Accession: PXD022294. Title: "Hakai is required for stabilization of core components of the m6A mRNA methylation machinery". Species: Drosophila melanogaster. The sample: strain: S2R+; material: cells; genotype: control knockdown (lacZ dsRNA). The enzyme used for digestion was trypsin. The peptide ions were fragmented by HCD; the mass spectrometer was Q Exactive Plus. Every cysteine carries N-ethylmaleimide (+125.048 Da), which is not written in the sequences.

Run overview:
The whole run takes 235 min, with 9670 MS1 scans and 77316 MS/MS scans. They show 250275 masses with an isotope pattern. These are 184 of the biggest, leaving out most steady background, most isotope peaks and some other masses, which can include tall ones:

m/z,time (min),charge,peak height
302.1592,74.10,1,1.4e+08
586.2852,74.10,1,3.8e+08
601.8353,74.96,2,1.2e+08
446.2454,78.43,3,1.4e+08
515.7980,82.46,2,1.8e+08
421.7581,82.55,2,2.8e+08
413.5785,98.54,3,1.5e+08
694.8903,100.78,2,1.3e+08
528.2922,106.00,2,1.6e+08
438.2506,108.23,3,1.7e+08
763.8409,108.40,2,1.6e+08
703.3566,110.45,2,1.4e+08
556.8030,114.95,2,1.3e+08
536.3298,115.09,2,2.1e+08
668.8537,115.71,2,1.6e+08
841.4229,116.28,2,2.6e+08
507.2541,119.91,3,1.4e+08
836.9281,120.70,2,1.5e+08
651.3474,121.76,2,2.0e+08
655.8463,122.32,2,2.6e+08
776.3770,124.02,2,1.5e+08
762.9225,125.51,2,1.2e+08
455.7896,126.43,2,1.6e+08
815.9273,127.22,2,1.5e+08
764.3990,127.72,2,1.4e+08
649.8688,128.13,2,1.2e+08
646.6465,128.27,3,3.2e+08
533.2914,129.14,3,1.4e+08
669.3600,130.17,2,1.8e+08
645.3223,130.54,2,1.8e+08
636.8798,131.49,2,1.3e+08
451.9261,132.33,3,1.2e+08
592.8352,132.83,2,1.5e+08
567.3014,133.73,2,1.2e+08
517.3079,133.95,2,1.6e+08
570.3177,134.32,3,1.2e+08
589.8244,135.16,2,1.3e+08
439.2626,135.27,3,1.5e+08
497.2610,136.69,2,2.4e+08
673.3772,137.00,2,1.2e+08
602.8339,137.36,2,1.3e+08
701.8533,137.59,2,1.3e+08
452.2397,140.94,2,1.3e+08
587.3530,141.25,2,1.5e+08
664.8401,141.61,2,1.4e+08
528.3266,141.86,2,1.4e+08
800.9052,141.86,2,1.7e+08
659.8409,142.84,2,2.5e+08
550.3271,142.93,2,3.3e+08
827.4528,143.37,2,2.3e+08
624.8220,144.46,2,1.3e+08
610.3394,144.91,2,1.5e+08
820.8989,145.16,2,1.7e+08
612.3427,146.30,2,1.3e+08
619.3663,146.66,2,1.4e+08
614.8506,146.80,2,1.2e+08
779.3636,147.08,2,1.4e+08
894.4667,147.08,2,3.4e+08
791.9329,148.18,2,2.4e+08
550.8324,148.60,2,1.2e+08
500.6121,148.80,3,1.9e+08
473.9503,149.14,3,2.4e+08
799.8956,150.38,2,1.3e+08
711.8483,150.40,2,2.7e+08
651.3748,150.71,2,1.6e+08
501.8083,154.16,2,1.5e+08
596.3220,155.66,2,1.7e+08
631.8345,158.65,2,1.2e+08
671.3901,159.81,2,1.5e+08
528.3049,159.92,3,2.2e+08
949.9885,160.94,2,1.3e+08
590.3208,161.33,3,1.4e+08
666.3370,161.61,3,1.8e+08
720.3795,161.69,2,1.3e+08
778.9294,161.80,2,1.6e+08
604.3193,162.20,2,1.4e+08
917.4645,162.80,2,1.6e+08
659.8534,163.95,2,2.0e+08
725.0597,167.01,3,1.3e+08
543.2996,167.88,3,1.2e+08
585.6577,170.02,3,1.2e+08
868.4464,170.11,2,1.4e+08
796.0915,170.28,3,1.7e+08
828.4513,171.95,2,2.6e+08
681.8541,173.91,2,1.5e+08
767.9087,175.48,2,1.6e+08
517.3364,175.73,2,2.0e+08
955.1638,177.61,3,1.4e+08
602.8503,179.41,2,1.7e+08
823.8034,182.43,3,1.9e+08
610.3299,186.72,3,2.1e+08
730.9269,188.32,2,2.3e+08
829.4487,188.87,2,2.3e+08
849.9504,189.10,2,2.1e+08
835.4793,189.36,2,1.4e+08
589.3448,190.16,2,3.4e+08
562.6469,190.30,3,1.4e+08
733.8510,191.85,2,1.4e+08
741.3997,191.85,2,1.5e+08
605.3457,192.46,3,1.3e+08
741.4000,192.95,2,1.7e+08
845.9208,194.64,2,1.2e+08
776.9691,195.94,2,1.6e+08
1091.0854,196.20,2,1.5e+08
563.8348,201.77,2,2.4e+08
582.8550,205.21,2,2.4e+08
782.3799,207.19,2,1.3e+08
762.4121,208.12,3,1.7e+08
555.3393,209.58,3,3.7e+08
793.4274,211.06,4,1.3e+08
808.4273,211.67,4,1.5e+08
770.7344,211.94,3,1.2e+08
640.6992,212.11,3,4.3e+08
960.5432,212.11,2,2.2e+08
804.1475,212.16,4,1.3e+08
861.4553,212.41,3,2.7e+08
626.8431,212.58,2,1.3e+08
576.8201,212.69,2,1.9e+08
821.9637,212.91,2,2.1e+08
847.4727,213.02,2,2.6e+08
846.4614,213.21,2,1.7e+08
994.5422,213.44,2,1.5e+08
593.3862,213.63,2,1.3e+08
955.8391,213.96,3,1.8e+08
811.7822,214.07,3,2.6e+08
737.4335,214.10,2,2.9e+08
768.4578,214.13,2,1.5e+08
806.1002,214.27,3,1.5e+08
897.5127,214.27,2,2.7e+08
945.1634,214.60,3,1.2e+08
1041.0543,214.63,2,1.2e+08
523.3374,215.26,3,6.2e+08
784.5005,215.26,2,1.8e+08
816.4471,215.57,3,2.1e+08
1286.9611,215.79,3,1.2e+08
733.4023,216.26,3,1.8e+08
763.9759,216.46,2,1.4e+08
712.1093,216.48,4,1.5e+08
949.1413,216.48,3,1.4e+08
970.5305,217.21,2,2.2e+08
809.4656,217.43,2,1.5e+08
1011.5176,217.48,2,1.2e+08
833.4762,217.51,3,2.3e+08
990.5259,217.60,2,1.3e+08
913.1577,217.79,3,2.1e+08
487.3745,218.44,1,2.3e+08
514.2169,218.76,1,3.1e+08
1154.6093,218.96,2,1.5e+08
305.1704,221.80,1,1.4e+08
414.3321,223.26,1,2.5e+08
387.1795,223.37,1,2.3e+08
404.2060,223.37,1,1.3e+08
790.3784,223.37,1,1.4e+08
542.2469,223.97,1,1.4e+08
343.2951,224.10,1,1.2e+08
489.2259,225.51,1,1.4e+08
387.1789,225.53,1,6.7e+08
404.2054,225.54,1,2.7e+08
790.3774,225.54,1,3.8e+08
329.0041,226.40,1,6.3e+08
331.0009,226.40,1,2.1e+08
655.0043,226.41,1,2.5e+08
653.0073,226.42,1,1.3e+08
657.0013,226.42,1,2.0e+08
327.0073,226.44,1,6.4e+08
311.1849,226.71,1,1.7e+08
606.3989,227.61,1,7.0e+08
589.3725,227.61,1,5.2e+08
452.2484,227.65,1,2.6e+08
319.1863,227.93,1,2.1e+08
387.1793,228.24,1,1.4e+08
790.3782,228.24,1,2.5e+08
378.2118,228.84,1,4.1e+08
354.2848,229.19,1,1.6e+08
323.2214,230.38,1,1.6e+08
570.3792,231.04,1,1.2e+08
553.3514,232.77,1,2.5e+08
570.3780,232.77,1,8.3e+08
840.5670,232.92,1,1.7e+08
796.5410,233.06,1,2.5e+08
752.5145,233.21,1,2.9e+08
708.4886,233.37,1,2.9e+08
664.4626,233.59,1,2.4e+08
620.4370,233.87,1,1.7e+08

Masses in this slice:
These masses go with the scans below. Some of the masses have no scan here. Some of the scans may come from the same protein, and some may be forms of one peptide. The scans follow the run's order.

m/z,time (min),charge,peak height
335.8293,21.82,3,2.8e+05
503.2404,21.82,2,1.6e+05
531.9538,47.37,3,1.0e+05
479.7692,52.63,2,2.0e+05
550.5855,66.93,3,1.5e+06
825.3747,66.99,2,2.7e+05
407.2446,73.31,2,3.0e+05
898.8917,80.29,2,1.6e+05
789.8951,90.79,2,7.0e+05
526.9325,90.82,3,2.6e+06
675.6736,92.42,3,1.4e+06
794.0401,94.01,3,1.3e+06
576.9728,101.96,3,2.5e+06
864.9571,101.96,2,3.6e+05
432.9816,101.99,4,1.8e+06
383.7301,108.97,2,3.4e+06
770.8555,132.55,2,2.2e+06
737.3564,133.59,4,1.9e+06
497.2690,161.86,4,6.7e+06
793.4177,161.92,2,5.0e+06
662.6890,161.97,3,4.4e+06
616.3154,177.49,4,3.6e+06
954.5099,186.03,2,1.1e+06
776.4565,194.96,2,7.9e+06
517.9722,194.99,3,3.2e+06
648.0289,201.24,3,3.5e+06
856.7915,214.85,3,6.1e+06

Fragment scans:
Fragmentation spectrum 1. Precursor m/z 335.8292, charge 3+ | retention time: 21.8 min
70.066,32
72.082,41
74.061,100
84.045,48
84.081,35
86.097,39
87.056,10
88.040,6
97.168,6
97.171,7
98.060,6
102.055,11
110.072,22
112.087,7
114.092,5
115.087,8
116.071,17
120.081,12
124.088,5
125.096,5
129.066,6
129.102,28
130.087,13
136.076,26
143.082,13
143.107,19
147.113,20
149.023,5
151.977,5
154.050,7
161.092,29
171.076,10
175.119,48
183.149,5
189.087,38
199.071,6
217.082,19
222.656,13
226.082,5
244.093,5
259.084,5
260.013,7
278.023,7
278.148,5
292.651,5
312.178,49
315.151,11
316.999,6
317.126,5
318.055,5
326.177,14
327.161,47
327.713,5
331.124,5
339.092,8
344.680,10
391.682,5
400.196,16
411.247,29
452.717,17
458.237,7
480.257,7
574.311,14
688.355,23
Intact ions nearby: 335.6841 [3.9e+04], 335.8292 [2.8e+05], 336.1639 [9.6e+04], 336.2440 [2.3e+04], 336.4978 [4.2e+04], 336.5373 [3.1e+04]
Candidate: TSENYVHR
Est. probability: 0.99
From: ATP-dependent RNA helicase (cg9143, Q6NQY9)
Peak assignments:
immonium V	72.082
a1	74.061
immonium E-H2O	84.045
immonium N	87.056
immonium E	102.055
immonium H	110.072
immonium R-NH3	112.087
immonium Y	136.076
a2	161.092
b2-H2O	171.076
y1	175.119
b2	189.087
int. SE-H2O	199.071
int. SE	217.082
int. EN-H2O	226.082
int. EN	244.093
y2	312.178
int. SEN	331.124
y5(2+)	344.680
y6-H2O(2+)	400.196
y3	411.247
y7(2+)	452.717
y4	574.311
y5	688.355

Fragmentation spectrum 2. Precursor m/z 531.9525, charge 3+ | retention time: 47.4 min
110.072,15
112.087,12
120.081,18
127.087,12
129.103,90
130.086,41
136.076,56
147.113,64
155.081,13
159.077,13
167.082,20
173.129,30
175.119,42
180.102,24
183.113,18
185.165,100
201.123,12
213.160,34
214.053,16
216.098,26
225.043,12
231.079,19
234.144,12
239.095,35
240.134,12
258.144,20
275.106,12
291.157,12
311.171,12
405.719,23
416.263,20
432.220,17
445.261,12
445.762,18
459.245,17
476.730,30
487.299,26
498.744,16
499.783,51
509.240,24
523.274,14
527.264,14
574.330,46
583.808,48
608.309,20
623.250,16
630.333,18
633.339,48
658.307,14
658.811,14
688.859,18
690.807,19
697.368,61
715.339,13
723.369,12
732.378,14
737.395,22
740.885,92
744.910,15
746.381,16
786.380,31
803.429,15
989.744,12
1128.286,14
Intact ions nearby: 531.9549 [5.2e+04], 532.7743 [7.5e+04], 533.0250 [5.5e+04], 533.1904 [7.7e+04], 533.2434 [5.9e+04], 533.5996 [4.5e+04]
Candidate: LSQVIQDRHNVER
Est. probability: 0.98
From: Tuberous sclerosis gene product-1 homolog (Tsc1, Q9U9A9)
Peak assignments:
immonium H	110.072
immonium R-NH3	112.087
a2	173.129
y1	175.119
b2-H2O	183.113
b2	201.123
b3-H2O	311.171
y6(2+)	405.719
y8(2+)	527.264
y9(2+)	583.808
y10(2+)	633.339
y11-NH3(2+)	688.859
y11(2+)	697.368
y12-NH3(2+)	732.378
y12(2+)	740.885

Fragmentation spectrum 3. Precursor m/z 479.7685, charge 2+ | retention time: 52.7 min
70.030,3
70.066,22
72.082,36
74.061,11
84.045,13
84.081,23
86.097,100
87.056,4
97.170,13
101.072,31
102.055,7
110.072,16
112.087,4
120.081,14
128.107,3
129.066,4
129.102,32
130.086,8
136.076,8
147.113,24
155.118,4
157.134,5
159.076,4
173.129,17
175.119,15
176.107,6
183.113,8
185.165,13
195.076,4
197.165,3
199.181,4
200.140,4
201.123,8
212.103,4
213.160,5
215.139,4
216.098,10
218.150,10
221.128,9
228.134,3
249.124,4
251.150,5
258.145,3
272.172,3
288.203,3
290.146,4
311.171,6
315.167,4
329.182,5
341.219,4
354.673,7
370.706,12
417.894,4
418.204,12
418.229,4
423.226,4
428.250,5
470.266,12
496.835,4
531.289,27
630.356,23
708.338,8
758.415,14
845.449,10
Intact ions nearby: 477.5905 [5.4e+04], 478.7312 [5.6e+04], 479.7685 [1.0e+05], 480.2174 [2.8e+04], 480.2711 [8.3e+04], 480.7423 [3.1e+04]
Compared with scan 2, this peptide measures about 635.31 Da lighter. The peaks in common include that scan's b2 and y1. Shifted by that mass, divided by the ion's charge: scan 2's y12(2+) to 423.226 (y7(2+) here).
Candidate: LSQVIQDR
Est. probability: 0.99
From: Tuberous sclerosis gene product-1 homolog (Tsc1, Q9U9A9)
Peak assignments:
immonium V	72.082
immonium Q-NH3	84.045
immonium L/I	86.097
immonium Q	101.072
immonium R-NH3	112.087
a2	173.129
y1	175.119
b2-H2O	183.113
int. VI-CO	185.165
int. QV-CO	200.140
b2	201.123
int. VI	213.160
int. SQ	216.098
int. QV	228.134
y2	290.146
b3-H2O	311.171
int. SQV	315.167
b3	329.182
int. QVI	341.219
y6-H2O(2+)	370.706
y3	418.204
y7(2+)	423.226
b4	428.250
y4	531.289
y5	630.356
y6	758.415
y7	845.449

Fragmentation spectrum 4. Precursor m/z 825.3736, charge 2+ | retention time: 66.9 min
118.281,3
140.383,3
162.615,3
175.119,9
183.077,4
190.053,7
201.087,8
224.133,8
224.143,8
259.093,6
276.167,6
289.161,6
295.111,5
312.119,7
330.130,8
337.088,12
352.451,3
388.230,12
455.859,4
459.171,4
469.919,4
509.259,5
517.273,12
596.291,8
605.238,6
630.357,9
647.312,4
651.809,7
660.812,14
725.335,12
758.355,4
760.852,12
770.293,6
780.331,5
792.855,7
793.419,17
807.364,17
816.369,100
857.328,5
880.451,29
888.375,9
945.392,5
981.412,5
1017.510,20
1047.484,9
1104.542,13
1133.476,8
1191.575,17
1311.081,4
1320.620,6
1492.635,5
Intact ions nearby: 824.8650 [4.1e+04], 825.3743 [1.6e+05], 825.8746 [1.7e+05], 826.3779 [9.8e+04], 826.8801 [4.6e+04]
Candidate: EAEESSHSYLEVNR
Est. probability: 0.99
From: Tuberous sclerosis gene product-1 homolog (Tsc1, Q9U9A9)
Peak assignments:
y1	175.119
b2-H2O	183.077
b2	201.087
int. EE	259.093
y2	289.161
b3-H2O	312.119
b3	330.130
y3	388.230
b4	459.171
y8(2+)	509.259
y4	517.273
y10(2+)	596.291
y5	630.357
y11-H2O(2+)	651.809
y11(2+)	660.812
y12(2+)	725.335
y13(2+)	760.852
b7	770.293
y6	793.419
precursor-H2O(2+)	816.369
b8	857.328
y7	880.451
y8	1017.510
y9	1104.542
b10	1133.476
y10	1191.575
y11	1320.620

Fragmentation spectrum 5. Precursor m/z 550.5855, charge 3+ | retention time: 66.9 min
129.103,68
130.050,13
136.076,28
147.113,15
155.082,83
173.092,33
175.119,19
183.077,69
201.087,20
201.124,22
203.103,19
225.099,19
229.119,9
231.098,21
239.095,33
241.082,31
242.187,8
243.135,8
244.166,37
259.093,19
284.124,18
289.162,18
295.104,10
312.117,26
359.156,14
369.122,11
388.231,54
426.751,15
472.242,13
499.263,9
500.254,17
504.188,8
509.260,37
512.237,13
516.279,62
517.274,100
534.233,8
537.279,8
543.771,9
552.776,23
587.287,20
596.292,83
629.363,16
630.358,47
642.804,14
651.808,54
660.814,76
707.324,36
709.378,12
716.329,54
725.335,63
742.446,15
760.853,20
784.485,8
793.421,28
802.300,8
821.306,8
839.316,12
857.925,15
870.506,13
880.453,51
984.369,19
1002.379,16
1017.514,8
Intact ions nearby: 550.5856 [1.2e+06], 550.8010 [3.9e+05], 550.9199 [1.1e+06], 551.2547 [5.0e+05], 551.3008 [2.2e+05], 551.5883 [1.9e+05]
The same neutral mass as scan 4, in a different charge state and at about the same time. Recurring here: that scan's y6, y7, y8, y8(2+), y10(2+), y11(2+), y12(2+) and y13(2+).
Candidate: EAEESSHSYLEVNR
Est. probability: 0.99
From: Tuberous sclerosis gene product-1 homolog (Tsc1, Q9U9A9)
Peak assignments:
immonium Y	136.076
a2	173.092
y1	175.119
b2-H2O	183.077
b2	201.087
int. EV-CO	201.124
int. SH	225.099
int. EV	229.119
int. EE-CO	231.098
int. EE-H2O	241.082
int. LE	243.135
int. EE	259.093
y2	289.162
b3-H2O	312.117
y3	388.231
y4-H2O	499.263
y8(2+)	509.260
y4	517.274
y9-H2O(2+)	543.771
y9(2+)	552.776
y10-H2O(2+)	587.287
y10(2+)	596.292
y5	630.358
y11-H2O(2+)	651.808
y11(2+)	660.814
y12-H2O(2+)	716.329
y12(2+)	725.335
y13(2+)	760.853
y6	793.421
b8-H2O	839.316
y7	880.453
b9-H2O	1002.379
y8	1017.514

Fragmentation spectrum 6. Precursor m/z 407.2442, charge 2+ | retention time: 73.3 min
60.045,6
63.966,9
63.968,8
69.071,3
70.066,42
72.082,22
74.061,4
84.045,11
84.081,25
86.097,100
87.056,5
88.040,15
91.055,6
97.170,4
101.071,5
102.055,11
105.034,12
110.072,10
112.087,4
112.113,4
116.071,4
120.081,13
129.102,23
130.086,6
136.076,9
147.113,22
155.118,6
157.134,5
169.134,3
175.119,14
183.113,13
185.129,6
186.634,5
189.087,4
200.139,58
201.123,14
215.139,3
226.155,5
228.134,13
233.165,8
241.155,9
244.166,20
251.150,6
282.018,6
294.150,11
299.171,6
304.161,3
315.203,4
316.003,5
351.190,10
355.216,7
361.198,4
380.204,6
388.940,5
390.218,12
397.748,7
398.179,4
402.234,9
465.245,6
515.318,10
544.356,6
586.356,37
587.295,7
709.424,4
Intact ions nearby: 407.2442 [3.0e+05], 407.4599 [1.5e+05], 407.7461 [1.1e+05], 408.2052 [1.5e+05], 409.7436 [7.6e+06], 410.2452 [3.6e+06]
Candidate: NLAISAPK
Est. probability: 0.99
From: Tuberous sclerosis gene product-1 homolog (Tsc1, Q9U9A9)
Peak assignments:
immonium S	60.045
immonium P	70.066
immonium K-NH3	84.081
immonium L/I	86.097
a1	87.056
y1-H2O	129.102
y1-NH3	130.086
y1	147.113
int. LA-CO	157.134
int. IS-H2O	183.113
int. LA	185.129
a2	200.139
int. IS	201.123
y2-H2O	226.155
b2	228.134
y2	244.166
b3	299.171
y3	315.203
y4	402.234
y5	515.318
y6	586.356

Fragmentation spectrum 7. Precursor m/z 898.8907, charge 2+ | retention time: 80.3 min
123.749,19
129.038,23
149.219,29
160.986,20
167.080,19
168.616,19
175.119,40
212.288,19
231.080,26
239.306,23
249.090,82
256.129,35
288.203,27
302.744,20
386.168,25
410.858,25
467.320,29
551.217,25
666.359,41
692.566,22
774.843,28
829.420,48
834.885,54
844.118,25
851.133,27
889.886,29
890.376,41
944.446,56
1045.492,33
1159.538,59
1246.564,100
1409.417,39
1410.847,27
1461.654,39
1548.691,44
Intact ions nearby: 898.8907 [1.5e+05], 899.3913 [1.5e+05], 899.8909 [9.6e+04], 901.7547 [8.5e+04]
Candidate: M[Oxidation]TSNTSNTDYSYQLR
Est. probability: 0.99
From: Tuberous sclerosis gene product-1 homolog (Tsc1, Q9U9A9)
Peak assignments:
y1	175.119
b2-H2O	231.080
b2	249.090
y2	288.203
b4-CH4SO	386.168
b5	551.217
y5	666.359
y13(2+)	774.843
y6	829.420
precursor-H2O(2+)	889.886
precursor-NH3(2+)	890.376
y7	944.446
y8	1045.492
y9	1159.538
y10	1246.564
y12	1461.654
y13	1548.691

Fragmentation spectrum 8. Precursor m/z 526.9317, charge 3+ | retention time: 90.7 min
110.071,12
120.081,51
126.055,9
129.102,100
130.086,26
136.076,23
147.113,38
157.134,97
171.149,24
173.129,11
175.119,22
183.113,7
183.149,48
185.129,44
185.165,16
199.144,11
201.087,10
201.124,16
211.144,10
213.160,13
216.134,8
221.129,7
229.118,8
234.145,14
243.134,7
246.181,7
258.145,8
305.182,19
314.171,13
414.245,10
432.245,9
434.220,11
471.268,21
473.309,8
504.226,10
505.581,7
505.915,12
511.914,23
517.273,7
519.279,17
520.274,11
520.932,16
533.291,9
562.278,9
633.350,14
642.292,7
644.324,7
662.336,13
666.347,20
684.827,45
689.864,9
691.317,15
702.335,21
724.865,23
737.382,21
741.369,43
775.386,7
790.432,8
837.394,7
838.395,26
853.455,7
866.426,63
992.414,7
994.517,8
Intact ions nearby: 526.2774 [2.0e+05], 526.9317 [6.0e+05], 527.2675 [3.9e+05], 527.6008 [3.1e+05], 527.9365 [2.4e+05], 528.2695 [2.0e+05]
Candidate: SKELETSLEQMQR
Est. probability: 0.90
From: Ninein homolog (Nin, P11929)
Peak assignments:
y1	175.119
b2	216.134
y3	434.220
precursor-H2O(3+)	520.932
y4	562.278
y5	691.317
y12-H2O(2+)	737.382
b7	775.386

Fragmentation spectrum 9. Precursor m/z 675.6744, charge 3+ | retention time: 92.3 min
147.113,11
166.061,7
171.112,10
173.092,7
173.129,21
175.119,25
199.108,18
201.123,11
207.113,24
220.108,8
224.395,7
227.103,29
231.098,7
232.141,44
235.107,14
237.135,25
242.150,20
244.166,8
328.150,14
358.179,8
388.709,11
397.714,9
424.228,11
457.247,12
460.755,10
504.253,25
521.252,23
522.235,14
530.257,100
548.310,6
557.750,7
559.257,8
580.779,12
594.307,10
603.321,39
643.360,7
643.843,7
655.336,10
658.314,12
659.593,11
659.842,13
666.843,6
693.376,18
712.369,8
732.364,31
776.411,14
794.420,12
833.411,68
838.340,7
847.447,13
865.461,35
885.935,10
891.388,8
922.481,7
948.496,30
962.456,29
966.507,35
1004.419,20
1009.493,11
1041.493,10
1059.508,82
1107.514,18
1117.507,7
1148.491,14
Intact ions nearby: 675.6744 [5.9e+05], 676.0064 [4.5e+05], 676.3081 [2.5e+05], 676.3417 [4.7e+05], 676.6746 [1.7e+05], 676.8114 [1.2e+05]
Candidate: VHPM[Oxidation]LVTATPETEVNNTR
Est. probability: 0.99
From: Tuberous sclerosis gene product-1 homolog (Tsc1, Q9U9A9)
Peak assignments:
int. TP-CO	171.112
int. TA	173.092
int. VT-CO	173.129
y1	175.119
int. TP	199.108
int. VT	201.123
int. PE	227.103
int. ET	231.098
b2	237.135
int. TPE	328.150
int. PM[Oxidation]L	358.179
b7-H2O(2+)	388.709
b7(2+)	397.714
b8-H2O(2+)	424.228
int. PM[Oxidation]LV	457.247
y4	504.253
y9-H2O(2+)	521.252
y9(2+)	530.257
y10(2+)	580.779
b5	594.307
y5	603.321
y12-NH3(2+)	658.314
b6	693.376
y6	732.364
b7-H2O	776.411
b7	794.420
y7	833.411
b8-H2O	847.447
b8	865.461
y16-H2O(2+)	885.935
b9-H2O	948.496
y8	962.456
b9	966.507
y9-H2O	1041.493
y9	1059.508

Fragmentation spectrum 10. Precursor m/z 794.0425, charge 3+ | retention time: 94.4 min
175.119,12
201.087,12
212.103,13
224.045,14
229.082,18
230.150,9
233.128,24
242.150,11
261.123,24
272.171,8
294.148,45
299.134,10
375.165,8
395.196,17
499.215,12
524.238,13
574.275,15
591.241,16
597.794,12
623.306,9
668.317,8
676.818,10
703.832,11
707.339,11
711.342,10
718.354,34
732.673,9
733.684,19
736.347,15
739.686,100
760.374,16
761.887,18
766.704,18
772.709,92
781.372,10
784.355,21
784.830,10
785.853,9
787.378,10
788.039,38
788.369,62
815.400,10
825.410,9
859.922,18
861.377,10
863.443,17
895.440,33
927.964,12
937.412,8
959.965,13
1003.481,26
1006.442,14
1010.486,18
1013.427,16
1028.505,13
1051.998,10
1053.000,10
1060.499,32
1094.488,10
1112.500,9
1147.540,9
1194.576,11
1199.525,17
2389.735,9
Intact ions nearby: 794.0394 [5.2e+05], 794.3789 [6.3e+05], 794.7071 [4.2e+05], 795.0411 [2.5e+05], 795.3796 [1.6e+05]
Candidate: YPNSEAAQLATSHTQSAVETM[Oxidation]K
Est. probability: 0.99
From: ATP-dependent RNA helicase (cg9143, Q6NQY9)
Peak assignments:
int. EA	201.087
int. PN	212.103
y2-CH4SO	230.150
a2	233.128
int. QL	242.150
b2	261.123
y2	294.148
int. PNS	299.134
b3	375.165
y3	395.196
int. PNSEA	499.215
y4	524.238
y10(2+)	574.275
b5	591.241
y5	623.306
y12(2+)	668.317
b13-H2O(2+)	676.818
y13(2+)	703.832
y20(3+)	707.339
b14(2+)	736.347
y21(3+)	739.686
y14(2+)	760.374
precursor-CH4SO(3+)	772.709
y7	781.372
precursor-H2O(3+)	788.039
precursor-NH3(3+)	788.369
y15-H2O(2+)	815.400
y16(2+)	859.922
b8	861.377
y17-CH4SO(2+)	863.443
y17(2+)	895.440
y18-CH4SO(2+)	927.964
y18(2+)	959.965
y19(2+)	1003.481
y9	1010.486
y20-CH4SO(2+)	1028.505
y20(2+)	1060.499
y10	1147.540

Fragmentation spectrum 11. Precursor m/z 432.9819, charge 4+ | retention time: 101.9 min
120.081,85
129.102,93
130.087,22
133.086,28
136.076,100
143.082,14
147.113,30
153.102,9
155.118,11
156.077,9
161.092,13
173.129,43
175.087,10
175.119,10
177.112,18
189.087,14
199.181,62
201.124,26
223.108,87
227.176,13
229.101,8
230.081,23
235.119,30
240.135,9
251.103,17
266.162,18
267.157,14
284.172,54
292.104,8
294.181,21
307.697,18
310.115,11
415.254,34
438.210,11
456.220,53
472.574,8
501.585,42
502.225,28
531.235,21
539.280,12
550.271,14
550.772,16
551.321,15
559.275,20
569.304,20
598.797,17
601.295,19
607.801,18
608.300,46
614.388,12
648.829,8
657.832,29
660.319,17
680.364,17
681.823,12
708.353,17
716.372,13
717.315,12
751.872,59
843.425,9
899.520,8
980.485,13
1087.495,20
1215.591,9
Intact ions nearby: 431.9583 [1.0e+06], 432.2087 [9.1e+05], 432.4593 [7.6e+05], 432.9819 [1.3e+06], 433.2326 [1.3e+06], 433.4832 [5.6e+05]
Candidate: LLSTVKDEYEEKFK
Est. probability: 0.99
From: Tuberous sclerosis gene product-1 homolog (Tsc1, Q9U9A9)
Peak assignments:
immonium F	120.081
y1-H2O	129.102
y1-NH3	130.087
immonium Y	136.076
y1	147.113
int. ST-CO	161.092
int. ST	189.087
a2	199.181
b2	227.176
y4-H2O(2+)	267.157
y2	294.181
b4	415.254
y11(3+)	472.574
y12(3+)	501.585
y13(3+)	539.280
y4	551.321
y9(2+)	608.300
y10-H2O(2+)	648.829
y10(2+)	657.832
y5	680.364
y11(2+)	708.353
y12(2+)	751.872
y6	843.425
y8	1087.495
y9	1215.591
Probable co-eluting peptide: LSYM[Oxidation]PHTYFIGDHK [z=4] - b2 201.124, y2 284.172, y4 456.220, y5 569.304, y6 716.372, y8 980.485

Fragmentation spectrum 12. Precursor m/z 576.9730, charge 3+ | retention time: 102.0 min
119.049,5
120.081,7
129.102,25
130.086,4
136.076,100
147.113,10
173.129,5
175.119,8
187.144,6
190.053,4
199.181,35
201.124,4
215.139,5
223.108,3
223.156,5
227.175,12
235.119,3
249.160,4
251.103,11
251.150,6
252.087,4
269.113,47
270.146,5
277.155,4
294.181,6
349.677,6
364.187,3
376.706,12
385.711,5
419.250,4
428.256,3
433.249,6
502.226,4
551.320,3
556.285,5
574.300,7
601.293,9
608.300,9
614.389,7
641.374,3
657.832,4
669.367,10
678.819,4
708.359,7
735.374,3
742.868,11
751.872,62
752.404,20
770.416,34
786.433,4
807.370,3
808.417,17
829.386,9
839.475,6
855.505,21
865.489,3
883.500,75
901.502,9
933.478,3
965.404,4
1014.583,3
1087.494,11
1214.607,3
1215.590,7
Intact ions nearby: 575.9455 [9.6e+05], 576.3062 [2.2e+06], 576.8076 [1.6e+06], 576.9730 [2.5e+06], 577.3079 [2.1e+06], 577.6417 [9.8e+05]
The same neutral mass as scan 11, at another charge and at about the same time. Recurring here: that scan's y2, y4, y8, y9, y9(2+), y10(2+), y11(2+) and y12(2+).
Candidate: LLSTVKDEYEEKFK
Est. probability: 0.99
From: Tuberous sclerosis gene product-1 homolog (Tsc1, Q9U9A9)
Peak assignments:
immonium F	120.081
y1-H2O	129.102
y1-NH3	130.086
immonium Y	136.076
y1	147.113
int. LS-CO	173.129
a2	199.181
int. LS	201.124
b2	227.175
y2-NH3	277.155
y2	294.181
y4	551.320
y9(2+)	608.300
y10(2+)	657.832
y11(2+)	708.359
y12-H2O(2+)	742.868
y12(2+)	751.872
y13(2+)	808.417
y8	1087.494
y9	1215.590

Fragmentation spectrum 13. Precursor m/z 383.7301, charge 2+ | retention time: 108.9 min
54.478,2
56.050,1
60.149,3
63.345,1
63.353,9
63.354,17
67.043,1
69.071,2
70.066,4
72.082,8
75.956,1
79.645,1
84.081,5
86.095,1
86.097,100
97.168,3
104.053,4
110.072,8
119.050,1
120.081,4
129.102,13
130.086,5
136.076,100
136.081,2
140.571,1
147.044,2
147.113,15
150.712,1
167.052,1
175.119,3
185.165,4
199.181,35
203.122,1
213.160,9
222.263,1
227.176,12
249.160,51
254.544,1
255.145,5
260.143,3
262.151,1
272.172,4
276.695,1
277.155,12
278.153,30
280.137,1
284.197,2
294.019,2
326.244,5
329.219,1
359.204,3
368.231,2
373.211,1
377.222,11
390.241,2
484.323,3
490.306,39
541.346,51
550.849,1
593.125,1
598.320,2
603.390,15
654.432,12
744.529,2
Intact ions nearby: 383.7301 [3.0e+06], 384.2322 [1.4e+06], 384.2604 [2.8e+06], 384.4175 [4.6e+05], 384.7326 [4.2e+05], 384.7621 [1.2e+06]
Candidate: unassigned

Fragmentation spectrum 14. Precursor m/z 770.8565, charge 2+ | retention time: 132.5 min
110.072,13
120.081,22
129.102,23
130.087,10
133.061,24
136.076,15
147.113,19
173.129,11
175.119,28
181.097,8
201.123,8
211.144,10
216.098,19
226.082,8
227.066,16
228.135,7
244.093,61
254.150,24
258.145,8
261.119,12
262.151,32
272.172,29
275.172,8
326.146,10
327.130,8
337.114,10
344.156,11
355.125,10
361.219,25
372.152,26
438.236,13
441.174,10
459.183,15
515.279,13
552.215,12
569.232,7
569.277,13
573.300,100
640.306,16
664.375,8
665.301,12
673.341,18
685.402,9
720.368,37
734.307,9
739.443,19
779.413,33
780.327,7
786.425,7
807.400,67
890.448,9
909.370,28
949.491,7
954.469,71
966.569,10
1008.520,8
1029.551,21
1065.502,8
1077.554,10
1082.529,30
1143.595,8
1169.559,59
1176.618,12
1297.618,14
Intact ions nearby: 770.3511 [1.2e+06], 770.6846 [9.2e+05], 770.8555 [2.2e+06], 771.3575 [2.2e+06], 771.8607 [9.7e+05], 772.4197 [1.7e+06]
Candidate: DQQSQFSFPDVSR
Est. probability: 0.99
From: Tuberous sclerosis gene product-1 homolog (Tsc1, Q9U9A9)
Peak assignments:
immonium F	120.081
y1	175.119
a2	216.098
b2-H2O	226.082
b2-NH3	227.066
b2	244.093
y2	262.151
a3	344.156
b3-NH3	355.125
y3	361.219
b3	372.152
b4-H2O	441.174
b4	459.183
b5-H2O	569.232
y5	573.300
y11-H2O(2+)	640.306
y6	720.368
b6	734.307
y7	807.400
y8	954.469
y9-NH3	1065.502
y9	1082.529
y10	1169.559
y11	1297.618

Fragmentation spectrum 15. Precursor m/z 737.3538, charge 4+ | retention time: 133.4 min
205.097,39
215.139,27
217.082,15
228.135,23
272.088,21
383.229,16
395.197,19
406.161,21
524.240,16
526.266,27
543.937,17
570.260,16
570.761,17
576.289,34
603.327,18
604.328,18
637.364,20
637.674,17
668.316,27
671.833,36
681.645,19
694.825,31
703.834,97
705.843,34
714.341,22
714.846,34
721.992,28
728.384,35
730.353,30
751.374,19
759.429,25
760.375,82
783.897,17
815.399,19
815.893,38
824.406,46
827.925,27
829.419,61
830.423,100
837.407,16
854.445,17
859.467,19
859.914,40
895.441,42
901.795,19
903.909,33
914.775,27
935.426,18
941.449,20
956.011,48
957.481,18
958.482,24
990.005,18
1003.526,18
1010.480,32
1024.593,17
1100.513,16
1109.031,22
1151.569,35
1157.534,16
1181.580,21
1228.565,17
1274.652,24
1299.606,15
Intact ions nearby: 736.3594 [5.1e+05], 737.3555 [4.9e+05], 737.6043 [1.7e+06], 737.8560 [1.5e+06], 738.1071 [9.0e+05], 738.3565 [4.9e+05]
Compared with scan 10, this peptide measures about 566.28 Da heavier. Recurring here: that scan's y3, y4, y9, y12(2+), y13(2+), y14(2+) and y17(2+). Shifted by that mass: that scan's b3 to 941.449 (b8 here), b5 to 1157.534 (b10 here).
Candidate: GFSFKYPNSEAAQLATSHTQSAVETM[Oxidation]K
Est. probability: 0.90
From: ATP-dependent RNA helicase (cg9143, Q6NQY9)
Peak assignments:
b2	205.097
int. SE	217.082
y3	395.197
y4	524.240
int. SFKY	526.266
b10-H2O(2+)	570.260
b10-H2O(2+) M+1	570.761
y12(2+)	668.316
y13-CH4SO(2+)	671.833
y13-H2O(2+)	694.825
y13(2+)	703.834
b13(2+)	714.341
b13(2+) M+1	714.846
b6	730.353
y14-H2O(2+)	751.374
y14(2+)	760.375
y15-H2O(2+)	815.399
y15-NH3(2+)	815.893
y15(2+)	824.406
y17(2+)	895.441
y25(3+)	914.775
b8	941.449
y9	1010.480
y21-NH3(2+)	1100.513
y21(2+)	1109.031
b10	1157.534
b11	1228.565
b12	1299.606

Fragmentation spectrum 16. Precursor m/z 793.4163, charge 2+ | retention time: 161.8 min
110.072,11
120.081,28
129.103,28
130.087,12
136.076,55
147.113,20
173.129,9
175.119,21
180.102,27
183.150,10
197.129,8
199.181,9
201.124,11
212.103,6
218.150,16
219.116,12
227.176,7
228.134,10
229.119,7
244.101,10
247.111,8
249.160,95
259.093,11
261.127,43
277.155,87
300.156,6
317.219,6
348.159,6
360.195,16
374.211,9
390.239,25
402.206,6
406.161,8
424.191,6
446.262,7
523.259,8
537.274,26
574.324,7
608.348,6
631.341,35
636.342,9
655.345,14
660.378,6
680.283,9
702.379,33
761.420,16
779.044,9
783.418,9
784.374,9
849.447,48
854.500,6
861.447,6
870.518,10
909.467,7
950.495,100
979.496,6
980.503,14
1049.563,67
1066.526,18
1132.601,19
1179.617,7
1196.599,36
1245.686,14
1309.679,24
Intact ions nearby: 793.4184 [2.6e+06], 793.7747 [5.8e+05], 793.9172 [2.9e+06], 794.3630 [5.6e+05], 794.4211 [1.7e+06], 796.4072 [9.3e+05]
Candidate: no peptide assigned

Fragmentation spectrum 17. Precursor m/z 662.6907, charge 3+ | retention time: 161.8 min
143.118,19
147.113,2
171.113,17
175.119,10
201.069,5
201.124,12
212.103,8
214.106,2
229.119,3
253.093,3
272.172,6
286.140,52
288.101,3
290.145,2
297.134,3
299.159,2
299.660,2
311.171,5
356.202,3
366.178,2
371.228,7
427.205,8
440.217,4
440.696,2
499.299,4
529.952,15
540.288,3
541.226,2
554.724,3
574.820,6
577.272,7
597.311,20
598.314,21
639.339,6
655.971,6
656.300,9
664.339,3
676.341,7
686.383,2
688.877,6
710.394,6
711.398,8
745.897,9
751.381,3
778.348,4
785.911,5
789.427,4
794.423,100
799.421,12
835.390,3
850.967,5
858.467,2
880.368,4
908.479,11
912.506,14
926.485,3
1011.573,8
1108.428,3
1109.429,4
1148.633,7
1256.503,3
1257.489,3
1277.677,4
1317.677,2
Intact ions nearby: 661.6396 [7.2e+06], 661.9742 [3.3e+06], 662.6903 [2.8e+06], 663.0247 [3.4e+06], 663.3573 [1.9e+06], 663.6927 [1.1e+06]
Candidate: GLDIPNVEHVIHYQVPR
Est. probability: 0.99
From: ATP-dependent RNA helicase (cg9143, Q6NQY9)
Peak assignments:
a2	143.118
b2	171.113
y1	175.119
int. LD-CO	201.124
int. PN	212.103
int. LD	229.119
y2	272.172
b3	286.140
int. PNV	311.171
int. VEH	366.178
int. DIPN	440.217
y4	499.299
y9(2+)	574.820
int. PNVEH	577.272
y10(2+)	639.339
int. PNVEHV	676.341
y11(2+)	688.877
y12(2+)	745.897
y13-NH3(2+)	785.911
y13(2+)	794.423
y6	799.421
y14(2+)	850.967
y15(2+)	908.479
y7	912.506
y8	1011.573
y9	1148.633
y10	1277.677

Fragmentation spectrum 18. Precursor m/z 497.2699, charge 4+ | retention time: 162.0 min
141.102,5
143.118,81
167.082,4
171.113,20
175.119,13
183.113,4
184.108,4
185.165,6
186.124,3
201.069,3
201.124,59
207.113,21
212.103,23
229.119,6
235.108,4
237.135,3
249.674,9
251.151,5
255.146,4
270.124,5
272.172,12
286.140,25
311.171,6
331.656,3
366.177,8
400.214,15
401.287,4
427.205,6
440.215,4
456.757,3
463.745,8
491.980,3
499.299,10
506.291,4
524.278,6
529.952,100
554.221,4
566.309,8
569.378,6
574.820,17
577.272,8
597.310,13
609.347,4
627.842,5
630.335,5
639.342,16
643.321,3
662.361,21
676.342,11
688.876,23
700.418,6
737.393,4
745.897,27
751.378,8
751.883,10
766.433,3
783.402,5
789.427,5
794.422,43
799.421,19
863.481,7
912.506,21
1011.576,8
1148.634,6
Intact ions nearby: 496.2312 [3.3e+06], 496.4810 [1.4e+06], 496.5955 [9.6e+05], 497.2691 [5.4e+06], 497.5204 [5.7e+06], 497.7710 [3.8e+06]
The same neutral mass as scan 17, in a different charge state and at about the same time. Shared peaks include scan 17's y7, y8, y9, y9(2+), y10(2+), y11(2+), y12(2+) and y13(2+).
Candidate: GLDIPNVEHVIHYQVPR
Est. probability: 0.99
From: ATP-dependent RNA helicase (cg9143, Q6NQY9)
Peak assignments:
a2	143.118
b2	171.113
y1	175.119
int. PN-CO	184.108
y3(2+)	186.124
int. LD-CO	201.124
int. PN	212.103
int. LD	229.119
int. HV	237.135
int. IH	251.151
y2-NH3	255.146
y2	272.172
b3	286.140
int. PNV	311.171
int. VEH	366.177
y6(2+)	400.214
int. DIPN	440.215
y7(2+)	456.757
y4	499.299
y8(2+)	506.291
y13(3+)	529.952
y9-NH3(2+)	566.309
y9(2+)	574.820
int. PNVEH	577.272
y10-H2O(2+)	630.335
y10(2+)	639.342
y5	662.361
int. PNVEHV	676.342
y11(2+)	688.876
y12(2+)	745.897
y13(2+)	794.422
y6	799.421
y7	912.506
y8	1011.576
y9	1148.634

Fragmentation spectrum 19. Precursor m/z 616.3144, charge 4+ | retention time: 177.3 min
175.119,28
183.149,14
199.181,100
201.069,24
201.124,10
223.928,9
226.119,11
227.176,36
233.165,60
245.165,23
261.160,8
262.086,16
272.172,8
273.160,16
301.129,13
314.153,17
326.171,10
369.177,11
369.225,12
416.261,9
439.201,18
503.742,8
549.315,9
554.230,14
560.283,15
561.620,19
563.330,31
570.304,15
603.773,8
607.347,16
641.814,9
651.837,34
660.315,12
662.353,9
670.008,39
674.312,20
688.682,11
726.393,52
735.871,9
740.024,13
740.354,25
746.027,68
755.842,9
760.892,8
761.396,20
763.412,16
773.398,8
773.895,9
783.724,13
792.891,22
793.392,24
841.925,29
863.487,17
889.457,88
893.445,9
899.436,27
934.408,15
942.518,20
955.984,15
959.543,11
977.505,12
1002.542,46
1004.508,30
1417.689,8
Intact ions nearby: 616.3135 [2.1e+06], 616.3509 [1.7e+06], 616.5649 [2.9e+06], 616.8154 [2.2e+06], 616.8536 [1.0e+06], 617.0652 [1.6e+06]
Candidate: LLCPIDHKDYHLYYFIQR
Est. probability: 0.99
From: ATP-dependent RNA helicase (cg9143, Q6NQY9)
Peak assignments:
y1	175.119
a2	199.181
b2	227.176
int. FI-CO	233.165
int. FI	261.160
int. YH	301.129
int. PID	326.171
y3	416.261
int. LCP	439.201
int. CPID	554.230
y12(3+)	561.620
y4	563.330
y8(2+)	570.304
y9(2+)	651.837
y15(3+)	670.008
y5	726.393
y16(3+)	746.027
y11(2+)	773.398
y11(2+) M+1	773.895
y17(3+)	783.724
y12(2+)	841.925
y6	889.457
y13(2+)	899.436
y14(2+)	955.984
y7	1002.542
y15(2+)	1004.508
y10	1417.689

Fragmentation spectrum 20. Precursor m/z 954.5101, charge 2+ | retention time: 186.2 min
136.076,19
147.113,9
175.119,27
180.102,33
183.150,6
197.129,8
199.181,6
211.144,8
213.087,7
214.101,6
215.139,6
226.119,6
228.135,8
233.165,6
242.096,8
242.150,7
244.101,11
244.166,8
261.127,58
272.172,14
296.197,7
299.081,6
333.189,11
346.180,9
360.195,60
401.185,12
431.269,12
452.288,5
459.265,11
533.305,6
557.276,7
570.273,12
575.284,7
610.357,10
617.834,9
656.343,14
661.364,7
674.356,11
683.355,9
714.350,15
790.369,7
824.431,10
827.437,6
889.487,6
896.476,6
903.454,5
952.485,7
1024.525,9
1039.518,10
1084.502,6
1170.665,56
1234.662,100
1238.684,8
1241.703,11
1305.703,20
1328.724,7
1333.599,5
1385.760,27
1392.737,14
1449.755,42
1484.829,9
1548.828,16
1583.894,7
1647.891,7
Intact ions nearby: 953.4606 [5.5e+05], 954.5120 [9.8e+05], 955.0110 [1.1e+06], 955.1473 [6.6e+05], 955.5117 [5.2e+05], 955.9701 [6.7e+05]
Candidate: LM[Oxidation]VVGSAPLAGNVLTFM[Oxidation]R
Est. probability: 0.99
From: Long-chain-fatty-acid--CoA ligase (ACSL1, Q9VVT8)
Peak assignments:
y1	175.119
int. PL-CO	183.150
b2-CH4SO	197.129
int. PL	211.144
int. LT	215.139
int. LAG	242.150
b2	261.127
b3-CH4SO	296.197
int. M[Oxidation]VV	346.180
b3	360.195
a4	431.269
b5-CH4SO	452.288
b4	459.265
y4	570.273
b7-CH4SO	610.357
y11(2+)	617.834
b7-H2O	656.343
b7	674.356
y5	683.355
y8-CH4SO	889.487
y7	896.476
y9	1024.525
y11-CH4SO	1170.665
y11	1234.662
y12-CH4SO	1241.703
y12	1305.703
y14-CH4SO	1385.760
y13	1392.737
y14	1449.755
y15-CH4SO	1484.829
y15	1548.828
y16-CH4SO	1583.894
y16	1647.891

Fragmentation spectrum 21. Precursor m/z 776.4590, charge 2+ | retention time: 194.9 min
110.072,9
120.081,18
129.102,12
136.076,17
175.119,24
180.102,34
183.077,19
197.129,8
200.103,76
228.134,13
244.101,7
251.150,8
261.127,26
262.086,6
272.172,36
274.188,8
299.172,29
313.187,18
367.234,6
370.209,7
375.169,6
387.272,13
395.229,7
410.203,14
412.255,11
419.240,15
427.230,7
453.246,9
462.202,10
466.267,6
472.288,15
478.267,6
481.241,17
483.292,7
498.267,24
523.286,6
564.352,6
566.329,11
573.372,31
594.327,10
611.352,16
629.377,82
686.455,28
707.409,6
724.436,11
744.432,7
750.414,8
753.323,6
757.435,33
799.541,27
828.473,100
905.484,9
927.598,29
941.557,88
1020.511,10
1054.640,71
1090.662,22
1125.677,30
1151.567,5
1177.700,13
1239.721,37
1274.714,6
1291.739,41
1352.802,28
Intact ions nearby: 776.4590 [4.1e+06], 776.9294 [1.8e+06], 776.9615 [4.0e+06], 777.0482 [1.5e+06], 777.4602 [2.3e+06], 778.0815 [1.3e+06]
Candidate: AQLNALLAQPIFPR
Est. probability: 0.90
From: ATP-dependent RNA helicase (cg9143, Q6NQY9)
Peak assignments:
immonium F	120.081
y1	175.119
b2-NH3	183.077
b2	200.103
int. LN	228.134
y2	272.172
int. LNA	299.172
b3	313.187
b4-NH3	410.203
int. LNAL	412.255
y3	419.240
b4	427.230
b5-NH3	481.241
b5	498.267
b6-NH3	594.327
b6	611.352
y5	629.377
b7-NH3	707.409
b7	724.436
y6	757.435
y7	828.473
y8	941.557
y9	1054.640
y10	1125.677
y11	1239.721
y12	1352.802
Probable co-eluting peptide: LM[Oxidation]NSYQLLSVIVR [z=2] - b2 261.127, y2 274.188, b3 375.169, y3 387.272, b4 462.202, y5 573.372, y6 686.455, b6 753.323, y7 799.541, y8 927.598, y9 1090.662, y10 1177.700, y11 1291.739

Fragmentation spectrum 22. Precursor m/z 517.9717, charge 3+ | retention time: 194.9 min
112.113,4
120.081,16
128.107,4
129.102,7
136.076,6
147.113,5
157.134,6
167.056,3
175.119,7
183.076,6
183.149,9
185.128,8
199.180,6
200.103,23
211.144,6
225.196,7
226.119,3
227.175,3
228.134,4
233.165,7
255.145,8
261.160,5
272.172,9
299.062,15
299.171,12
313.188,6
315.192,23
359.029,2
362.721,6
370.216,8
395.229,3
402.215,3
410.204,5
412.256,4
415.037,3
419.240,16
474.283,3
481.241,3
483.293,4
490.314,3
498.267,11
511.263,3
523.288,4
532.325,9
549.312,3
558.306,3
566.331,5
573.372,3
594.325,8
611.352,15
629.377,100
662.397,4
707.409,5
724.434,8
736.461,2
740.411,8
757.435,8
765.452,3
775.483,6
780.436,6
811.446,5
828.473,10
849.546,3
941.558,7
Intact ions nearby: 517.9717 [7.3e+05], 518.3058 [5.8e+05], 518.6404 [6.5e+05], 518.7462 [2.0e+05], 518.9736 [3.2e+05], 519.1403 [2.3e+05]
Same neutral mass as scan 21, in a different charge state and at about the same time. Recurring here: scan 21's b7, y1, y2, y3, y5, y6, y7 and y8.
Candidate: AQLNALLAQPIFPR
Est. probability: 0.99
From: ATP-dependent RNA helicase (cg9143, Q6NQY9)
Peak assignments:
immonium F	120.081
int. AL-CO	157.134
y1	175.119
b2-NH3	183.076
int. PI-CO	183.149
int. AL	185.128
int. LL-CO	199.180
b2	200.103
int. PI	211.144
int. QP	226.119
int. LL	227.175
int. LN	228.134
int. IF-CO	233.165
y2-NH3	255.145
int. IF	261.160
y2	272.172
int. LNA	299.171
b3	313.188
y5(2+)	315.192
y3-NH3	402.215
b4-NH3	410.204
int. LNAL	412.256
y3	419.240
b5-NH3	481.241
b5	498.267
y4	532.325
b6-NH3	594.325
b6	611.352
y5	629.377
b7-NH3	707.409
b7	724.434
y6-NH3	740.411
y6	757.435
y7-NH3	811.446
y7	828.473
y8	941.558

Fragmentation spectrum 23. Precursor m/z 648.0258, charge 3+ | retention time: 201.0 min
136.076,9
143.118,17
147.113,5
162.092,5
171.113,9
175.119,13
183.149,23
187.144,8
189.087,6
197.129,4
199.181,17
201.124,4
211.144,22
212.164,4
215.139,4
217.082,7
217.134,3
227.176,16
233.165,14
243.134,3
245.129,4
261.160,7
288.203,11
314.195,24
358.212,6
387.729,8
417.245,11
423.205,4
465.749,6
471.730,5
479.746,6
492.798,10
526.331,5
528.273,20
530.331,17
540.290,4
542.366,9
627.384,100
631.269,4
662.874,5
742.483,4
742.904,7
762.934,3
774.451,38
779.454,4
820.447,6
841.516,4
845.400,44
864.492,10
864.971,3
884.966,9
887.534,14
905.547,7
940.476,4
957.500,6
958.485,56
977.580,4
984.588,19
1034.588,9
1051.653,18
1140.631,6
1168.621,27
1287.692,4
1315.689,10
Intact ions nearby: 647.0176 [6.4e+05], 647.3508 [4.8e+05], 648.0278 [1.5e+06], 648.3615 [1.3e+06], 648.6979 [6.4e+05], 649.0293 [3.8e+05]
Candidate: TLERTEDLPLFPILER
Est. probability: 0.99
From: ATP-dependent RNA helicase (cg9143, Q6NQY9)
Peak assignments:
y1	175.119
int. LP-CO	183.149
a2	187.144
b2-H2O	197.129
int. IL-CO	199.181
int. LP	211.144
b2	215.139
int. FP-CO	217.134
int. IL	227.176
int. LF-CO	233.165
int. LE	243.134
int. FP	245.129
int. LF	261.160
y5(2+)	314.195
int. PLF	358.212
y6(2+)	387.729
y3	417.245
b7(2+)	423.205
b8(2+)	479.746
y8(2+)	492.798
b9(2+)	528.273
y4	530.331
y5	627.384
y6	774.451
b7	845.400
y7	887.534
b8-H2O	940.476
b8	958.485
y8	984.588
a10	1140.631
b10	1168.621
a11	1287.692
b11	1315.689

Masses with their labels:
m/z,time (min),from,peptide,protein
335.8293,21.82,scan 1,TSENYVHR,ATP-dependent RNA helicase (Q6NQY9)
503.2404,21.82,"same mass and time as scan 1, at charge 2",TSENYVHR,ATP-dependent RNA helicase (Q6NQY9)
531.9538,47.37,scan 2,LSQVIQDRHNVER,Tsc1
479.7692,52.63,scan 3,LSQVIQDR,Tsc1
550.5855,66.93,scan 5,EAEESSHSYLEVNR,Tsc1
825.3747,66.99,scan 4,EAEESSHSYLEVNR,Tsc1
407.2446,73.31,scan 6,NLAISAPK,Tsc1
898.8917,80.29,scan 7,M[Oxidation]TSNTSNTDYSYQLR,Tsc1
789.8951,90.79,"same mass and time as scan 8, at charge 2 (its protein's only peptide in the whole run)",SKELETSLEQMQR,Nin (rests on one peptide)
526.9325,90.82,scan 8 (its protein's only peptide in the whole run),SKELETSLEQMQR,Nin (rests on one peptide)
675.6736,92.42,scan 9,VHPM[Oxidation]LVTATPETEVNNTR,Tsc1
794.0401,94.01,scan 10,YPNSEAAQLATSHTQSAVETM[Oxidation]K,ATP-dependent RNA helicase (Q6NQY9)
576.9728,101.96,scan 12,LLSTVKDEYEEKFK,Tsc1
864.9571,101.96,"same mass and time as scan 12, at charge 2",LLSTVKDEYEEKFK,Tsc1
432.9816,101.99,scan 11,LLSTVKDEYEEKFK,Tsc1
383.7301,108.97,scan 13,unassigned,-
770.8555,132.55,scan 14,DQQSQFSFPDVSR,Tsc1
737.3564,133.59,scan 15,GFSFKYPNSEAAQLATSHTQSAVETM[Oxidation]K,ATP-dependent RNA helicase (Q6NQY9)
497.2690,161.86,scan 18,GLDIPNVEHVIHYQVPR,ATP-dependent RNA helicase (Q6NQY9)
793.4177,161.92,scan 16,unassigned,-
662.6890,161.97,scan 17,GLDIPNVEHVIHYQVPR,ATP-dependent RNA helicase (Q6NQY9)
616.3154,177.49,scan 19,LLCPIDHKDYHLYYFIQR,ATP-dependent RNA helicase (Q6NQY9)
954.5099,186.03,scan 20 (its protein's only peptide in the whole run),LM[Oxidation]VVGSAPLAGNVLTFM[Oxidation]R,ACSL1 (rests on one peptide)
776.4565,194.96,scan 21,AQLNALLAQPIFPR,ATP-dependent RNA helicase (Q6NQY9)
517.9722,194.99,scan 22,AQLNALLAQPIFPR,ATP-dependent RNA helicase (Q6NQY9)
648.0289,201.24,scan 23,TLERTEDLPLFPILER,ATP-dependent RNA helicase (Q6NQY9)
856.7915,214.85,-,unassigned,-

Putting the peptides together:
- Scans 1, 10, 15, 17, 18, 19, 21, 22 and 23: 7 peptides of ATP-dependent RNA helicase (cg9143, Q6NQY9). These scans cover residues 526-543, 608-632, 663-678 and 753-793 of its 813 residues.
- Scans 2, 3, 4, 5, 6, 7, 9, 11, 12 and 14: 8 peptides of Tuberous sclerosis gene product-1 homolog (Tsc1, Q9U9A9). These scans cover residues 225-242, 285-299, 414-440, 448-460, 612-619 and 927-940 of its 1100 residues.